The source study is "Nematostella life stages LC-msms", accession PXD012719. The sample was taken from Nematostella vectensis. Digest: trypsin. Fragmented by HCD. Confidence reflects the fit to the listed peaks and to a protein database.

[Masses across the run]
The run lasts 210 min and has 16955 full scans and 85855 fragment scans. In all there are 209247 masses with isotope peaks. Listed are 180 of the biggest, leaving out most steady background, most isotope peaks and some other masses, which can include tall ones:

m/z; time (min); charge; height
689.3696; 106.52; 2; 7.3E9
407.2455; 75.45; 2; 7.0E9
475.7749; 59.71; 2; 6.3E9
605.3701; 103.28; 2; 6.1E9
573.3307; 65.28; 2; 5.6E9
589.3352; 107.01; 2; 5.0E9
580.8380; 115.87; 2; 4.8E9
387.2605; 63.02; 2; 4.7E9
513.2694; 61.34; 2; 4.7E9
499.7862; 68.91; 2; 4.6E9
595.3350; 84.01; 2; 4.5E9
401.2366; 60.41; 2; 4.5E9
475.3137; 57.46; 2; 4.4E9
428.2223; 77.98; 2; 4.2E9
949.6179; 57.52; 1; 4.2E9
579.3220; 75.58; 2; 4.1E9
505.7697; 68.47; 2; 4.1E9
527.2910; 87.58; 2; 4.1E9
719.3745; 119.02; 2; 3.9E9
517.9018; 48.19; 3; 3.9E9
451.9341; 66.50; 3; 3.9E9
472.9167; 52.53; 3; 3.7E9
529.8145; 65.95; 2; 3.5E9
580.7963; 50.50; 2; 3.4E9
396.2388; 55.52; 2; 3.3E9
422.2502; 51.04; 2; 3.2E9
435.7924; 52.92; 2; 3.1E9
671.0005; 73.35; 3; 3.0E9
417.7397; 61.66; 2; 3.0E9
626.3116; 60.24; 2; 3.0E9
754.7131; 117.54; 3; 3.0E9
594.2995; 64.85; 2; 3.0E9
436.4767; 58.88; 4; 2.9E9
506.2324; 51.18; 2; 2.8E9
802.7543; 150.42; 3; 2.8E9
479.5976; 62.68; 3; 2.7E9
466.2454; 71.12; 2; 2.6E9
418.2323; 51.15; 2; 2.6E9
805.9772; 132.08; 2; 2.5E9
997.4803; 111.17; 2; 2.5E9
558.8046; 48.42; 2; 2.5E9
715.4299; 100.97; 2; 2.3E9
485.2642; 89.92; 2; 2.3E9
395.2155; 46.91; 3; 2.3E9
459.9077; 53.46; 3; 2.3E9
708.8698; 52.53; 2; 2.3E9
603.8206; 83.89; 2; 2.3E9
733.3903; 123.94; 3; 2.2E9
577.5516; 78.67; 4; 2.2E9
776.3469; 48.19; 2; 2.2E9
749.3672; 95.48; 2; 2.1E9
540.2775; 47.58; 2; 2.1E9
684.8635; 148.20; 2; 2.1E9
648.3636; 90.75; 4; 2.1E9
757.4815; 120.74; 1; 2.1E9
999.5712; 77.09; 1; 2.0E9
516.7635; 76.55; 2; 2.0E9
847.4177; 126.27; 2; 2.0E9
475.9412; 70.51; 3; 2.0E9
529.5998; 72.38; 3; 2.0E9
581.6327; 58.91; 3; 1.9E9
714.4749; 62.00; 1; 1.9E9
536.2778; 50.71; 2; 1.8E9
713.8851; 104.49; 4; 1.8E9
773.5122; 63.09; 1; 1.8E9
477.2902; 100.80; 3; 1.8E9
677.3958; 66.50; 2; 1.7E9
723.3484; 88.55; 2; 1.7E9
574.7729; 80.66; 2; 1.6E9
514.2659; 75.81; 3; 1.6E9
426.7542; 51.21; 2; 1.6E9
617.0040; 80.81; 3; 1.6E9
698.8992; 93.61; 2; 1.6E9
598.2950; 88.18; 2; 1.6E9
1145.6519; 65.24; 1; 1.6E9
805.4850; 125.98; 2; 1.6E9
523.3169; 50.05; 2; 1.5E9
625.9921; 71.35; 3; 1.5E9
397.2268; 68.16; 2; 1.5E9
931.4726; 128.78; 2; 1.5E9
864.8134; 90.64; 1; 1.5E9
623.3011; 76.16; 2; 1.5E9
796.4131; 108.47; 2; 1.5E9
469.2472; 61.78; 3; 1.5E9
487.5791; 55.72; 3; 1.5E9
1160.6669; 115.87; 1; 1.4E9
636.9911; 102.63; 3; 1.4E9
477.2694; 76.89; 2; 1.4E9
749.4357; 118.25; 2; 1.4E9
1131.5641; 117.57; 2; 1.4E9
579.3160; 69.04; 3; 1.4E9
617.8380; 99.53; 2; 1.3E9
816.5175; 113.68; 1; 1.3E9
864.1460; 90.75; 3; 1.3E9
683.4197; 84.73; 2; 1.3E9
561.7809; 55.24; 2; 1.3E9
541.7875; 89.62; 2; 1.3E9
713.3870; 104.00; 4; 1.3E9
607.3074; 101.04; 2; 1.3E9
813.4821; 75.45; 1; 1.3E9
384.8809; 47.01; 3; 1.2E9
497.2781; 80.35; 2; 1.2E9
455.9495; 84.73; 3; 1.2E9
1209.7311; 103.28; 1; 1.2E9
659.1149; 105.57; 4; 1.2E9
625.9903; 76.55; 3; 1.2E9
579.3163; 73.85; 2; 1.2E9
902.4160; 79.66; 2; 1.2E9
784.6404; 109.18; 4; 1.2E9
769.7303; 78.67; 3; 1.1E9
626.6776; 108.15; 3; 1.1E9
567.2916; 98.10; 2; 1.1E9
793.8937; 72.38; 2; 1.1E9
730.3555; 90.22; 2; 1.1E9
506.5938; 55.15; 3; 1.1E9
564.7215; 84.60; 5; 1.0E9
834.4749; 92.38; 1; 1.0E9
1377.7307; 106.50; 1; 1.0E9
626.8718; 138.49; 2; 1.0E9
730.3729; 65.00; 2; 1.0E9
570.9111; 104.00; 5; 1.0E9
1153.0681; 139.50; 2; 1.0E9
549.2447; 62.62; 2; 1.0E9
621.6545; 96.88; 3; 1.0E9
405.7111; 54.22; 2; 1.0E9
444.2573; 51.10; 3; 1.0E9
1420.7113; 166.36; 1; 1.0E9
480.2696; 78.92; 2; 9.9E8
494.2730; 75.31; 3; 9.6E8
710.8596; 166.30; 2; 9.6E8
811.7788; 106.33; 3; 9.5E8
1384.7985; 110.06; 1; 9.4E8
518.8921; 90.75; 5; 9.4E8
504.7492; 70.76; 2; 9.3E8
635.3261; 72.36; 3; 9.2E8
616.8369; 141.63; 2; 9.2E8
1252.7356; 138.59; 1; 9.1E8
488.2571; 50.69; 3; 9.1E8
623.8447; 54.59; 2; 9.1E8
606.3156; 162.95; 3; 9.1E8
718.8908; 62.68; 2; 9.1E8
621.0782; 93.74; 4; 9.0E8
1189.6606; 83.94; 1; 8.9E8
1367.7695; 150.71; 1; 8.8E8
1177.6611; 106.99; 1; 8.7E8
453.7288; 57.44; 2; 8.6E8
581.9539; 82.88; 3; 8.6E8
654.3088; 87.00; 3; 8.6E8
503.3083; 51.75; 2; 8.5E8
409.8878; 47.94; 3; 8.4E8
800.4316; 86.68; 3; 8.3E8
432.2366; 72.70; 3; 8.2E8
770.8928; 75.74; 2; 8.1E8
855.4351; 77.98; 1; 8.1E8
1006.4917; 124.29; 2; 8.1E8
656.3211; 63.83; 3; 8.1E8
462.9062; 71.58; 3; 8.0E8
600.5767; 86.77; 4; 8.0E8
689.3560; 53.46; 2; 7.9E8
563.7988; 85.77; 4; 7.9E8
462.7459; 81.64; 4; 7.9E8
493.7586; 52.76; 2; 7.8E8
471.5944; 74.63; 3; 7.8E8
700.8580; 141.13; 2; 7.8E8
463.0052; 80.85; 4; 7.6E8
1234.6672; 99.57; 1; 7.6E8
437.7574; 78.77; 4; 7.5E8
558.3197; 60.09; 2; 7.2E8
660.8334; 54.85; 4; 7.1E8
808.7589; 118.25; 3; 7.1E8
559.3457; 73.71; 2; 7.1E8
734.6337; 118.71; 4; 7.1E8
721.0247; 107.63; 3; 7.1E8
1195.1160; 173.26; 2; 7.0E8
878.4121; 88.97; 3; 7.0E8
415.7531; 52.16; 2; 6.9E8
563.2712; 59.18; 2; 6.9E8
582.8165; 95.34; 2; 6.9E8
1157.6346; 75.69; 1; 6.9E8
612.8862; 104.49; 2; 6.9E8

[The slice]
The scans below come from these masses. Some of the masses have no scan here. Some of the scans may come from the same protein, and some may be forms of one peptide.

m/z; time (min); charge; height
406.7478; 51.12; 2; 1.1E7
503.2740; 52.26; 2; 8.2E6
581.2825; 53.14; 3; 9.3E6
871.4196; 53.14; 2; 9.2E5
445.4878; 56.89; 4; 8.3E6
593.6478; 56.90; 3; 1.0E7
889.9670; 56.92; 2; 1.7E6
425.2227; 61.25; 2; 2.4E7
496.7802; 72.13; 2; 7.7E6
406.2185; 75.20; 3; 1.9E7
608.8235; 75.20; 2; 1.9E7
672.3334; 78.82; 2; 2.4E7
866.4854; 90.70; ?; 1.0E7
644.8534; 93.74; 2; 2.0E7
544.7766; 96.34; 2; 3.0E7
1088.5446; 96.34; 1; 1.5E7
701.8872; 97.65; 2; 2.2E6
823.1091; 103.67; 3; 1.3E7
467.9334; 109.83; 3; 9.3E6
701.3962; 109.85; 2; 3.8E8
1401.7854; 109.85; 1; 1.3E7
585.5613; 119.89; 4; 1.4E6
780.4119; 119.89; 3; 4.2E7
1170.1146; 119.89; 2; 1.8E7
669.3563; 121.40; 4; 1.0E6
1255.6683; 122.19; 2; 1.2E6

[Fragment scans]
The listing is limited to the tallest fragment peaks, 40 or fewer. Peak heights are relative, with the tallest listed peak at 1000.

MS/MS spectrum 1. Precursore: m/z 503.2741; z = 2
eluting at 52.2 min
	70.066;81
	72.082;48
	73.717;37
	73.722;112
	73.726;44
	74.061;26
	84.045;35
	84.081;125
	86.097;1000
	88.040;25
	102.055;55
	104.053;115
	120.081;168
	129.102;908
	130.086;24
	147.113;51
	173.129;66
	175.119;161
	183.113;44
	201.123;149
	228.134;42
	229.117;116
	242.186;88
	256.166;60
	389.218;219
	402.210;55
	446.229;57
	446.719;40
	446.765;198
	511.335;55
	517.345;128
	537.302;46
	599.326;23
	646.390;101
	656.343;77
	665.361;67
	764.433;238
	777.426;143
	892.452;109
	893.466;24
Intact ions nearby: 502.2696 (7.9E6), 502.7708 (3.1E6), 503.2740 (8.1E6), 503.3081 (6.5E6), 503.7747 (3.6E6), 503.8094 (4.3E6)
What each peak is:
* 175.12 = y1 +R
* 517.35 = y4 +TLK
* 646.39 = y5 +E
* 777.43 = y6 +M
* 389.22 = y6²⁺
* 892.45 = y7 +D
* 229.12 = b2 +ID
* 201.12 = a2
* 242.19 = int LK
* 74.06 = immonium T
* 84.05 = immonium E-H2O
* 84.08 = immonium K-NH3
* 86.10 = immonium L/I
* 88.04 = immonium D
* 102.06 = immonium E
* 104.05 = immonium M
Call: IDMETLKR
Assignment confidence: 0.99
Runners-up: -
Source protein: Uncharacterized protein (NEMVEDRAFT_v1g236715, A7RX67)

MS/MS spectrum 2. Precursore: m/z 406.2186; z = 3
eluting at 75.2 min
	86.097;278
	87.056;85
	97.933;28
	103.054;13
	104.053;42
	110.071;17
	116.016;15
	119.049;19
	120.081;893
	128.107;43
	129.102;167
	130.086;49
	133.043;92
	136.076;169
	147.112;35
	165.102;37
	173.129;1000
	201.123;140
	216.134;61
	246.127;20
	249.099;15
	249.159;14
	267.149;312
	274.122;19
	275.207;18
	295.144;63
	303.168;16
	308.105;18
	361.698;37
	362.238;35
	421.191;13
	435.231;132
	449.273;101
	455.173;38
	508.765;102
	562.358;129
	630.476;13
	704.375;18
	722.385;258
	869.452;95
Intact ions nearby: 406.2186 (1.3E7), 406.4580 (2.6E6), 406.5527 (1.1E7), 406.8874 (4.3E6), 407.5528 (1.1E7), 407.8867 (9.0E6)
What each peak is:
* 147.11 = y1 +K
* 275.21 = y2 +K
* 362.24 = y3 +S
* 449.27 = y4 +S
* 562.36 = y5 +L
* 722.39 = y6 +C[Carbamidomethyl]
* 361.70 = y6²⁺
* 869.45 = y7 +F
* 435.23 = y7²⁺
* 508.77 = y8²⁺ +F
* 201.12 = b2 +SL
* 129.10 = y1-H2O
* 130.09 = y1-NH3
* 216.13 = y4-H2O²⁺
* 704.38 = y6-H2O
* 173.13 = a2
* 246.13 = int C[Carbamidomethyl]L-CO
* 267.15 = int FF-CO
* 274.12 = int C[Carbamidomethyl]L
* 295.14 = int FF
* 303.17 = int SSK
* 308.11 = int FC[Carbamidomethyl]
* 421.19 = int FC[Carbamidomethyl]L
* 455.17 = int FFC[Carbamidomethyl]
* 86.10 = immonium L/I
* 120.08 = immonium F
* 133.04 = immonium C(cam)
Call: SLFFC[Carbamidomethyl]LSSKK
Assignment confidence: 0.99
Runners-up: -
Source protein: Uncharacterized protein (NEMVEDRAFT_v1g236715, A7RX67)

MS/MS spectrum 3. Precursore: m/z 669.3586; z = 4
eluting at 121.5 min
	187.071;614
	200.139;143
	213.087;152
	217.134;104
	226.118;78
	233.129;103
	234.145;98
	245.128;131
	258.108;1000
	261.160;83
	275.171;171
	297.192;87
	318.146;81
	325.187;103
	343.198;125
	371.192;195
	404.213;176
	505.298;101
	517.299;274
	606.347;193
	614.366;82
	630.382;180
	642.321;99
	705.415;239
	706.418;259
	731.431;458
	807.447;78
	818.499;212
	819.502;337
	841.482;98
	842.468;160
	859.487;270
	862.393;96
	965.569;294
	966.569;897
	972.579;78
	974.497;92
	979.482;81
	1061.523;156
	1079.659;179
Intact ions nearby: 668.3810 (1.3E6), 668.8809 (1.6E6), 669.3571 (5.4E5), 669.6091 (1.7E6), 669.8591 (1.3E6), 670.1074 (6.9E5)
What each peak is:
* 275.17 = y3 +GAK
* 404.21 = y4 +E
* 517.30 = y5 +I
* 630.38 = y6 +L
* 731.43 = y7 +T
* 859.49 = y8 +Q
* 972.58 = y9 +L
* 807.45 = y16²⁺
* 200.14 = b2 +AK
* 297.19 = b3 +P
* 974.50 = b10
* 1061.52 = b11 +S
* 841.48 = y8-H2O
* 842.47 = y8-NH3
* 226.12 = int PAG
* 258.11 = int EGA
* 318.15 = int GPY
* 325.19 = int PAGV
* 343.20 = int LQT
* 371.19 = int IEGA
Call: AKPGLSSFGESPAGVGPYLQTLIEGAK
Assignment confidence: 0.90
Runners-up: -
Source protein: Uncharacterized protein (NEMVEDRAFT_v1g236715, A7RX67)

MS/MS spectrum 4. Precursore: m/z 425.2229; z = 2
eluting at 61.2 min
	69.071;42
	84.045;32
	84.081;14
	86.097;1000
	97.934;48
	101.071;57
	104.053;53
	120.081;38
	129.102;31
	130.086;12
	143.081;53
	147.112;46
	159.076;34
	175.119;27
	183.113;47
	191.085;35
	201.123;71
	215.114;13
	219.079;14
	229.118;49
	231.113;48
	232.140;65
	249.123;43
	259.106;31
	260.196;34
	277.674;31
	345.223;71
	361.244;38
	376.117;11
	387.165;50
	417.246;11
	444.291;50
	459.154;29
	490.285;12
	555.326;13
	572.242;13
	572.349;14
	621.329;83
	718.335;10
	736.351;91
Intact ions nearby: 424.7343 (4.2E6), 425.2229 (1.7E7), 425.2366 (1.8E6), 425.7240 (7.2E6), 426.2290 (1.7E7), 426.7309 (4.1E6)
Compared with scan 1, the neutral mass is about 156.10 Da lighter. The peaks in common include scan 1's b2. Moved by the same mass: scan 1's y4 to 361.24 (y3 here), y5 to 490.29 (y4 here), y6 to 621.33 (y5 here), y7 to 736.35 (y6 here).
What each peak is:
* 147.11 = y1 +K
* 260.20 = y2 +L
* 361.24 = y3 +T
* 490.29 = y4 +E
* 621.33 = y5 +M
* 736.35 = y6 +D
* 229.12 = b2 +ID
* 129.10 = y1-H2O
* 130.09 = y1-NH3
* 718.34 = y6-H2O
* 572.24 = b5-H2O
* 201.12 = a2
* 376.12 = int DME
* 84.05 = immonium E-H2O
* 84.08 = immonium K-NH3
* 86.10 = immonium L/I
* 104.05 = immonium M
Call: IDMETLK
Assignment confidence: 0.99
Runners-up: -
Source protein: Uncharacterized protein (NEMVEDRAFT_v1g236715, A7RX67)

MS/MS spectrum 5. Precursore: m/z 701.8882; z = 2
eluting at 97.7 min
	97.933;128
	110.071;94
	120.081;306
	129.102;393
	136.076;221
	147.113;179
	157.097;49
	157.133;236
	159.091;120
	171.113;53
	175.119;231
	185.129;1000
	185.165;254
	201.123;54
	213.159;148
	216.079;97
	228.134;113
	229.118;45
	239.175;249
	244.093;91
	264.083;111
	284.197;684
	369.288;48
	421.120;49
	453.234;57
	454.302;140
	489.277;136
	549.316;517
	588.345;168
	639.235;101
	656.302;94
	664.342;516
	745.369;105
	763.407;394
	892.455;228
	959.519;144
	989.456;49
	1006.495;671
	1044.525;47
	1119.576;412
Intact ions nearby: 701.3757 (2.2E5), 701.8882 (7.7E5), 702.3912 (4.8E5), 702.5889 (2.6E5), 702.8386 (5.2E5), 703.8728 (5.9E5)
What each peak is:
* 175.12 = y1 +R
* 549.32 = y4 +NFL
* 664.34 = y5 +N[Deamidated]
* 763.41 = y6 +V
* 892.46 = y7 +E
* 1006.50 = y8 +N
* 1119.58 = y9 +I
* 185.13 = b2 +IA
* 284.20 = b3 +V
* 157.13 = a2
* 171.11 = int AV
* 185.17 = int VI-CO
* 201.12 = int EV-CO
* 213.16 = int VI
* 228.13 = int IN
* 229.12 = int EV
* 244.09 = int NE
* 120.08 = immonium F
Call: IAVINEVN[Deamidated]NFLR
Assignment confidence: 0.95
Runners-up: -
Source protein: Uncharacterized protein (NEMVEDRAFT_v1g236715, A7RX67)

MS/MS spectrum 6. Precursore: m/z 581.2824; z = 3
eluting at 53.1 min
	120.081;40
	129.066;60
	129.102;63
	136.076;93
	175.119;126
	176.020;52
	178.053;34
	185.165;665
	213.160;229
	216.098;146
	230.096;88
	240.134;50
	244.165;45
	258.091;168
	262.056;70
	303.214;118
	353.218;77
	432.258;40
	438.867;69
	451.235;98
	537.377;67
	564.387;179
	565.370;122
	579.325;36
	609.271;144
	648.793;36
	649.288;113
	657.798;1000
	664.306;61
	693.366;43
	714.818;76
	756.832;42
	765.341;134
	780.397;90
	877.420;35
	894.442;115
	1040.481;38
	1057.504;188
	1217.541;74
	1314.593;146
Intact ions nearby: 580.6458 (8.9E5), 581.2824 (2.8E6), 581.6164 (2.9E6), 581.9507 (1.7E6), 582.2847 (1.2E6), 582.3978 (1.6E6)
What each peak is:
* 175.12 = y1 +R
* 303.21 = y2 +K
* 432.26 = y3 +E
* 579.33 = y4 +F
* 693.37 = y5 +N
* 780.40 = y6 +S
* 894.44 = y7 +N
* 1057.50 = y8 +Y
* 1217.54 = y9 +C[Carbamidomethyl]
* 609.27 = y9²⁺
* 1314.59 = y10 +P
* 657.80 = y10²⁺
* 714.82 = y11²⁺ +N
* 765.34 = y12²⁺ +T
* 213.16 = b2 +VI
* 877.42 = y7-NH3
* 1040.48 = y8-NH3
* 648.79 = y10-H2O²⁺
* 649.29 = y10-NH3²⁺
* 756.83 = y12-NH3²⁺
* 185.17 = a2
* 216.10 = int TN
* 230.10 = int PC[Carbamidomethyl]-CO
* 258.09 = int PC[Carbamidomethyl]
* 120.08 = immonium F
* 136.08 = immonium Y
Call: VITNPC[Carbamidomethyl]YNSNFEKR
Assignment confidence: 0.99
Runners-up: -
Source protein: Uncharacterized protein (NEMVEDRAFT_v1g236715, A7RX67)

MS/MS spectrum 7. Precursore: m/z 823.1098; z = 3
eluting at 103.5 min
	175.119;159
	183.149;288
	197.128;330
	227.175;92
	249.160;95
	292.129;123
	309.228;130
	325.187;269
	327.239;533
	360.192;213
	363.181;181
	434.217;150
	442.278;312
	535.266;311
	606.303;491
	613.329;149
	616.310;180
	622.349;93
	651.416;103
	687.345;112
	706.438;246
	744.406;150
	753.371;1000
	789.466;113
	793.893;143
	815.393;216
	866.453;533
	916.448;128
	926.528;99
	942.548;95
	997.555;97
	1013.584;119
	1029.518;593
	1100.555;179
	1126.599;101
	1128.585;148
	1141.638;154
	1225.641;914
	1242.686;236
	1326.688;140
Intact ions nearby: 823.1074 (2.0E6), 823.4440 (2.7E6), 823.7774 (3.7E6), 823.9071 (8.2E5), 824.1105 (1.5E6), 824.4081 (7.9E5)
What each peak is:
* 175.12 = y1 +R
* 363.18 = y3 +GM
* 434.22 = y4 +A
* 535.27 = y5 +T
* 606.30 = y6 +A
* 753.37 = y7 +F
* 866.45 = y8 +L
* 1029.52 = y9 +Y
* 1128.59 = y10 +V
* 1225.64 = y11 +P
* 613.33 = y11²⁺
* 1326.69 = y12 +T
* 327.24 = b3 +KVV
* 651.42 = b6 +PVQ
* 942.55 = b8 +YQ
* 1013.58 = b9 +A
* 1141.64 = b10 +Q
* 1242.69 = b11 +T
* 309.23 = b3-H2O
* 197.13 = int VP
* 292.13 = int QY
* 325.19 = int PVQ
* 360.19 = int PVY
* 616.31 = int PVQYQ
* 687.35 = int PVQYQA
Call: KVVPVQYQAQTPVYLFATAGMR
Assignment confidence: 0.99
Runners-up: -
Source protein: Uncharacterized protein (NEMVEDRAFT_v1g236715, A7RX67)

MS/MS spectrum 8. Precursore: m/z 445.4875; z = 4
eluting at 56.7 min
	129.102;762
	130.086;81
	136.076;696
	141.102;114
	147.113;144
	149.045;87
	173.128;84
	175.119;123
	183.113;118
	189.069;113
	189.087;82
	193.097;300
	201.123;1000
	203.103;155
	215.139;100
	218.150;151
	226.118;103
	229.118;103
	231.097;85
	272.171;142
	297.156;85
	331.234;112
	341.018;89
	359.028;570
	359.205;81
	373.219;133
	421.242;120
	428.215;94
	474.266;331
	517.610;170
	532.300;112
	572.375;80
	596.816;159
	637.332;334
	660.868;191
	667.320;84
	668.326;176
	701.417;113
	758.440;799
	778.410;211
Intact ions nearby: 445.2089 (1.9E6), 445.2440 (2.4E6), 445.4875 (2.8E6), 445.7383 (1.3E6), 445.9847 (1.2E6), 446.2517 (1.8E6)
What each peak is:
* 175.12 = y1 +R
* 272.17 = y2 +P
* 373.22 = y3 +T
* 474.27 = y4 +T
* 637.33 = y5 +Y
* 532.30 = y9²⁺
* 596.82 = y10²⁺ +E
* 660.87 = y11²⁺ +K
* 517.61 = y13³⁺ +TE
* 229.12 = b2 +DL
* 201.12 = a2
* 203.10 = int TT
* 215.14 = int LT
* 231.10 = int TE
* 428.22 = int ELAN
* 136.08 = immonium Y
Call: DLTEKELANKYTTPR
Assignment confidence: 0.99
Runners-up: -
Source protein: Uncharacterized protein (NEMVEDRAFT_v1g236715, A7RX67)

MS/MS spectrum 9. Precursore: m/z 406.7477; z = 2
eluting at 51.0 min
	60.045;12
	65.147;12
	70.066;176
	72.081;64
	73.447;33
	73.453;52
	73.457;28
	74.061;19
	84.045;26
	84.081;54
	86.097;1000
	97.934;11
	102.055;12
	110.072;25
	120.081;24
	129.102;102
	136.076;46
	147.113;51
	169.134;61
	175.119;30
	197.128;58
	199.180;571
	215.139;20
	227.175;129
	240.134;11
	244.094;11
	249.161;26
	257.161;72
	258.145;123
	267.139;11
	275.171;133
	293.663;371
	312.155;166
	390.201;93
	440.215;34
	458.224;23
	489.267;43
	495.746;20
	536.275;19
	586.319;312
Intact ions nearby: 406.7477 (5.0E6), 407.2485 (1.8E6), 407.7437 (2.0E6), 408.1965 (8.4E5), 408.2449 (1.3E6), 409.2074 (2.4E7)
What each peak is:
* 147.11 = y1 +K
* 275.17 = y2 +Q
* 390.20 = y3 +D
* 489.27 = y4 +V
* 586.32 = y5 +P
* 293.66 = y5²⁺
* 227.18 = b2 +LL
* 129.10 = y1-H2O
* 257.16 = y2-H2O
* 258.15 = y2-NH3
* 199.18 = a2
* 169.13 = int PV-CO
* 197.13 = int PV
* 244.09 = int DQ
* 312.16 = int PVD
* 440.22 = int PVDQ
* 70.07 = immonium P
* 72.08 = immonium V
* 84.05 = immonium Q-NH3
* 84.08 = immonium K-NH3
* 86.10 = immonium L/I
Call: LLPVDQK
Assignment confidence: 0.99
Runners-up: -
Source protein: Uncharacterized protein (NEMVEDRAFT_v1g236715, A7RX67)

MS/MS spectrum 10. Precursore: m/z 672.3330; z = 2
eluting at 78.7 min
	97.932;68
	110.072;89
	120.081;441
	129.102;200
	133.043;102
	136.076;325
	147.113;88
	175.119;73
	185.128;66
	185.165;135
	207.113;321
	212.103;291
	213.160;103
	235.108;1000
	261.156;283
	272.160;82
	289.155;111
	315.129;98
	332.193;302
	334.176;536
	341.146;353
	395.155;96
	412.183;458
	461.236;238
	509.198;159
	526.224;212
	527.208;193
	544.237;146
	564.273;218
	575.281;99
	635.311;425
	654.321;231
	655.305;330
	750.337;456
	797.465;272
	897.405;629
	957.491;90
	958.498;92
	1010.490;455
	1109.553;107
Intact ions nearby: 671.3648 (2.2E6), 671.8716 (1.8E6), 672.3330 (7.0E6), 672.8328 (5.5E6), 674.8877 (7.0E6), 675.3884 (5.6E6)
What each peak is:
* 175.12 = y1 +R
* 564.27 = y6
* 635.31 = y7 +A
* 750.34 = y8 +D
* 897.41 = y9 +F
* 1010.49 = y10 +L
* 1109.55 = y11 +V
* 235.11 = b2 +YA
* 334.18 = b3 +V
* 207.11 = a2
* 185.17 = int VL-CO
* 213.16 = int VL
* 120.08 = immonium F
* 136.08 = immonium Y
Call: YAVLFDAGSSGTR
Assignment confidence: 0.99
Runners-up: -
Source protein: Uncharacterized protein (NEMVEDRAFT_v1g236715, A7RX67)

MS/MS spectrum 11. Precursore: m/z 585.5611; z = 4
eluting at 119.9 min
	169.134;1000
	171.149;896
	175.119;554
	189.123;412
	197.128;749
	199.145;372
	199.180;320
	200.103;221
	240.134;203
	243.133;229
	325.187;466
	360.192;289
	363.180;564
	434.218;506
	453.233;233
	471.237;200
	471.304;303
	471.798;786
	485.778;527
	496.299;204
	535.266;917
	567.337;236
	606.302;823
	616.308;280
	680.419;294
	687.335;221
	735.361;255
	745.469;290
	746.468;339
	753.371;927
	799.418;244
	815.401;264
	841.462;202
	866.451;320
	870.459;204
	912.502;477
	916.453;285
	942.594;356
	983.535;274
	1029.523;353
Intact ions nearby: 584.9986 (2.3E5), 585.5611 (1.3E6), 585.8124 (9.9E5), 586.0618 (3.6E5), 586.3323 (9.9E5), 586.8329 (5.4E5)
Compared with scan 7, the neutral mass is about 128.09 Da lighter. Recurring here: that scan's y1, y3, y4, y5, y6, y7, y8 and y9. Shifted by that mass: that scan's b3 to 199.15 (b2 here).
What each peak is:
* 175.12 = y1 +R
* 363.18 = y3 +GM
* 434.22 = y4 +A
* 535.27 = y5 +T
* 606.30 = y6 +A
* 753.37 = y7 +F
* 866.45 = y8 +L
* 1029.52 = y9 +Y
* 199.15 = b2 +VV
* 735.36 = y7-H2O
* 171.15 = a2
* 325.19 = int PVQ
* 360.19 = int PVY
* 616.31 = int PVQYQ
Call: VVPVQYQAQTPVYLFATAGMR
Assignment confidence: 0.90
Runners-up: -
Source protein: Uncharacterized protein (NEMVEDRAFT_v1g236715, A7RX67)

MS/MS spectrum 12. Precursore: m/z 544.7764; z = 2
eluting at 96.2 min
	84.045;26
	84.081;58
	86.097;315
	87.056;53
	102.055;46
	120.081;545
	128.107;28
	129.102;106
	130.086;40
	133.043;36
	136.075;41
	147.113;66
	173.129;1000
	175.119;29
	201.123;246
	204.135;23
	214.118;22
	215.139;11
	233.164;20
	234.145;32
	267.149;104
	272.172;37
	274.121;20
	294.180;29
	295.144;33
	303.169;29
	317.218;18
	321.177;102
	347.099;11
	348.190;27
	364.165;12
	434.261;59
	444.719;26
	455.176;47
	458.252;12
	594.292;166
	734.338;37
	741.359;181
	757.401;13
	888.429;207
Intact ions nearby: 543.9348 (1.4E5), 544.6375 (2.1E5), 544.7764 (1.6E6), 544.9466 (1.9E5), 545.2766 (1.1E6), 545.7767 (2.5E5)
Compared with scan 2, the neutral mass is about 128.10 Da lighter. Shared peaks include scan 2's b2 and y1. Moved by the same mass: scan 2's y3 to 234.15 (y2 here), y4 to 321.18 (y3 here), y5 to 434.26 (y4 here), y6 to 594.29 (y5 here), y7 to 741.36 (y6 here).
What each peak is:
* 147.11 = y1 +K
* 234.15 = y2 +S
* 321.18 = y3 +S
* 434.26 = y4 +L
* 594.29 = y5 +C[Carbamidomethyl]
* 741.36 = y6 +F
* 888.43 = y7 +F
* 444.72 = y7²⁺
* 201.12 = b2 +SL
* 348.19 = b3 +F
* 129.10 = y1-H2O
* 130.09 = y1-NH3
* 303.17 = y3-H2O
* 173.13 = a2
* 267.15 = int FF-CO
* 274.12 = int C[Carbamidomethyl]L
* 295.14 = int FF
* 455.18 = int FFC[Carbamidomethyl]
* 84.08 = immonium K-NH3
* 86.10 = immonium L/I
* 120.08 = immonium F
* 133.04 = immonium C(cam)
Call: SLFFC[Carbamidomethyl]LSSK
Assignment confidence: 0.99
Runners-up: -
Source protein: Uncharacterized protein (NEMVEDRAFT_v1g236715, A7RX67)

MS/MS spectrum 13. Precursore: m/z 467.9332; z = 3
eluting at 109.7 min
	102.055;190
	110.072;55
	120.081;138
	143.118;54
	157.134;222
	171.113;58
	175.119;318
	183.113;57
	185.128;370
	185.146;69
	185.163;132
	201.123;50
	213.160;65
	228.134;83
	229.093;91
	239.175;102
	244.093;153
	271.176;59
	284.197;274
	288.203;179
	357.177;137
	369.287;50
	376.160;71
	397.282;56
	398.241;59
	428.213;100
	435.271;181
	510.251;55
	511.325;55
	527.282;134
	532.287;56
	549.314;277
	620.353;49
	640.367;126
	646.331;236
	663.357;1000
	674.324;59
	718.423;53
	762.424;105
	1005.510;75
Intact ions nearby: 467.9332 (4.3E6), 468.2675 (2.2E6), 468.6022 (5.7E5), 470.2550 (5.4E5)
Compared with scan 5, this peptide measures about 0.98 Da lighter. Recurring here: scan 5's b2, b3, y1 and y4. Shifted by that mass: that scan's y5 to 663.36, y6 to 762.42, y8 to 1005.51.
What each peak is:
* 175.12 = y1 +R
* 288.20 = y2 +L
* 435.27 = y3 +F
* 549.31 = y4 +N
* 663.36 = y5 +N
* 762.42 = y6 +V
* 1005.51 = y8 +NE
* 185.13 = b2 +IA
* 284.20 = b3 +V
* 397.28 = b4 +I
* 511.33 = b5 +N
* 640.37 = b6 +E
* 271.18 = y2-NH3
* 532.29 = y4-NH3
* 646.33 = y5-NH3
* 157.13 = a2
* 369.29 = a4
* 143.12 = int AV-CO
* 171.11 = int AV
* 185.16 = int VI-CO
* 213.16 = int VI
* 228.13 = int IN
* 229.09 = int NN
* 244.09 = int NE
* 357.18 = int INE
* 376.16 = int NNF
* 398.24 = int AVIN
* 102.06 = immonium E
* 120.08 = immonium F
Call: IAVINEVNNFLR
Assignment confidence: 0.99
Runners-up: -
Source protein: Uncharacterized protein (NEMVEDRAFT_v1g236715, A7RX67)

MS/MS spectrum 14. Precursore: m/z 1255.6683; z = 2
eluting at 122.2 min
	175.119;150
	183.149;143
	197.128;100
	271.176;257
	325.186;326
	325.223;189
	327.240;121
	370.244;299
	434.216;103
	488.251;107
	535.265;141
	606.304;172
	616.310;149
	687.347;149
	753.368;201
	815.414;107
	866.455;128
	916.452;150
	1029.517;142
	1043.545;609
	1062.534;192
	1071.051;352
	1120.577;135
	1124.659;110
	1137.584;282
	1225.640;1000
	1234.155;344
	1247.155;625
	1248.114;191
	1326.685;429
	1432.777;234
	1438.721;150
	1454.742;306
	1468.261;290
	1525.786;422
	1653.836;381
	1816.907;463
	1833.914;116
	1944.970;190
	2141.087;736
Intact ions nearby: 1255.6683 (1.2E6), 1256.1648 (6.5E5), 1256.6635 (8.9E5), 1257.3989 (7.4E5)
What each peak is:
* 175.12 = y1 +R
* 434.22 = y4 +AGM
* 535.27 = y5 +T
* 606.30 = y6 +A
* 753.37 = y7 +F
* 866.46 = y8 +L
* 1029.52 = y9 +Y
* 1225.64 = y11 +PV
* 1326.69 = y12 +T
* 1454.74 = y13 +Q
* 1525.79 = y14 +A
* 1653.84 = y15 +Q
* 1816.91 = y16 +Y
* 1944.97 = y17 +Q
* 2141.09 = y19 +PV
* 1071.05 = y19²⁺
* 1120.58 = y20²⁺ +V
* 271.18 = b2 +K[Carbamyl]V
* 370.24 = b3 +V
* 1062.53 = y19-NH3²⁺
* 1247.16 = prec-NH3²⁺
* 197.13 = int VP
* 325.19 = int PVQ
* 488.25 = int PVQY
* 616.31 = int PVQYQ
* 687.35 = int PVQYQA
Call: K[Carbamyl]VVPVQYQAQTPVYLFATAGMR
Assignment confidence: 0.45
Runners-up: [Carbamyl]-KVVPVQYQAQTPVYLFATAGMR (0.45)
Source protein: Uncharacterized protein (NEMVEDRAFT_v1g236715, A7RX67)

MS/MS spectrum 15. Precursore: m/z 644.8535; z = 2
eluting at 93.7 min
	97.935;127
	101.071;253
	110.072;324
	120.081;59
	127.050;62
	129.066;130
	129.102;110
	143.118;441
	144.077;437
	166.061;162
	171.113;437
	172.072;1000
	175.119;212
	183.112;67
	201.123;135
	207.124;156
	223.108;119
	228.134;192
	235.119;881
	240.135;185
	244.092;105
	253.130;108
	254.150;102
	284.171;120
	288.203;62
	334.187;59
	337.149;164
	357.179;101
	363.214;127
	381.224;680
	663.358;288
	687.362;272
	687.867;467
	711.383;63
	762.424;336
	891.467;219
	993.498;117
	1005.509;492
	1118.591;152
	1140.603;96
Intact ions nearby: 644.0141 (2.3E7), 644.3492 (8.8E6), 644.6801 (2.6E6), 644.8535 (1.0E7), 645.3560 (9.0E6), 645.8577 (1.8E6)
Compared with scan 13, this peptide measures about 113.09 Da lighter. Recurring here: that scan's y1, y2, y5, y6 and y8. Shifted by that mass: that scan's b3 to 171.11 (b2 here).
What each peak is:
* 175.12 = y1 +R
* 288.20 = y2 +L
* 663.36 = y5 +NNF
* 762.42 = y6 +V
* 891.47 = y7 +E
* 1005.51 = y8 +N
* 1118.59 = y9 +I
* 171.11 = b2 +AV
* 143.12 = a2
* 357.18 = int INE
* 120.08 = immonium F
Call: AVINEVNNFLR
Assignment confidence: 0.99
Runners-up: -
Source protein: Uncharacterized protein (NEMVEDRAFT_v1g236715, A7RX67)

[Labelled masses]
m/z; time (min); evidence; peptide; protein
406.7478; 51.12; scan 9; LLPVDQK; Uncharacterized protein (A7RX67)
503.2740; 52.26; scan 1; IDMETLKR; Uncharacterized protein (A7RX67)
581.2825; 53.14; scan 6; VITNPC[Carbamidomethyl]YNSNFEKR; Uncharacterized protein (A7RX67)
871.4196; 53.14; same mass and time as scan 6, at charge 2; VITNPC[Carbamidomethyl]YNSNFEKR; Uncharacterized protein (A7RX67)
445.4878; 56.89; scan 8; DLTEKELANKYTTPR; Uncharacterized protein (A7RX67)
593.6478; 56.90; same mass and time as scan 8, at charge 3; DLTEKELANKYTTPR; Uncharacterized protein (A7RX67)
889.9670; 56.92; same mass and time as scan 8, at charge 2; DLTEKELANKYTTPR; Uncharacterized protein (A7RX67)
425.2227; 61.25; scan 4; IDMETLK; Uncharacterized protein (A7RX67)
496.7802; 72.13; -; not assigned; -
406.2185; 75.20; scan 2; SLFFC[Carbamidomethyl]LSSKK; Uncharacterized protein (A7RX67)
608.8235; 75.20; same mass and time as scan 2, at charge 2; SLFFC[Carbamidomethyl]LSSKK; Uncharacterized protein (A7RX67)
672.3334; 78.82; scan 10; YAVLFDAGSSGTR; Uncharacterized protein (A7RX67)
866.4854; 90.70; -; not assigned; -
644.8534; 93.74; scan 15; AVINEVNNFLR; Uncharacterized protein (A7RX67)
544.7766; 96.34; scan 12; SLFFC[Carbamidomethyl]LSSK; Uncharacterized protein (A7RX67)
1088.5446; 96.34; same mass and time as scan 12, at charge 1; SLFFC[Carbamidomethyl]LSSK; Uncharacterized protein (A7RX67)
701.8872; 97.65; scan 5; IAVINEVN[Deamidated]NFLR; Uncharacterized protein (A7RX67)
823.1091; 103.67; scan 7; KVVPVQYQAQTPVYLFATAGMR; Uncharacterized protein (A7RX67)
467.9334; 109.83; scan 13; IAVINEVNNFLR; Uncharacterized protein (A7RX67)
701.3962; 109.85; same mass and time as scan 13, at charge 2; IAVINEVNNFLR; Uncharacterized protein (A7RX67)
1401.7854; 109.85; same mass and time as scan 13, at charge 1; IAVINEVNNFLR; Uncharacterized protein (A7RX67)
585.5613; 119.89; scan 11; VVPVQYQAQTPVYLFATAGMR; Uncharacterized protein (A7RX67)
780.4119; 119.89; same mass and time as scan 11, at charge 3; VVPVQYQAQTPVYLFATAGMR; Uncharacterized protein (A7RX67)
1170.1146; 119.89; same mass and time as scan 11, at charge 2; VVPVQYQAQTPVYLFATAGMR; Uncharacterized protein (A7RX67)
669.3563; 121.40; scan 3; AKPGLSSFGESPAGVGPYLQTLIEGAK; Uncharacterized protein (A7RX67)
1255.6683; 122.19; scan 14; K[Carbamyl]VVPVQYQAQTPVYLFATAGMR (site uncertain); Uncharacterized protein (A7RX67)

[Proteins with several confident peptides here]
- Scans 1, 2, 3, 4, 5, 6, 7, 8, 9, 10, 11, 12, 13, 14 and 15: 13 peptides of Uncharacterized protein (NEMVEDRAFT_v1g236715, A7RX67). These scans cover residues 30-42, 70-137, 248-261, 286-295, 333-340 and 349-363 of its 411 residues.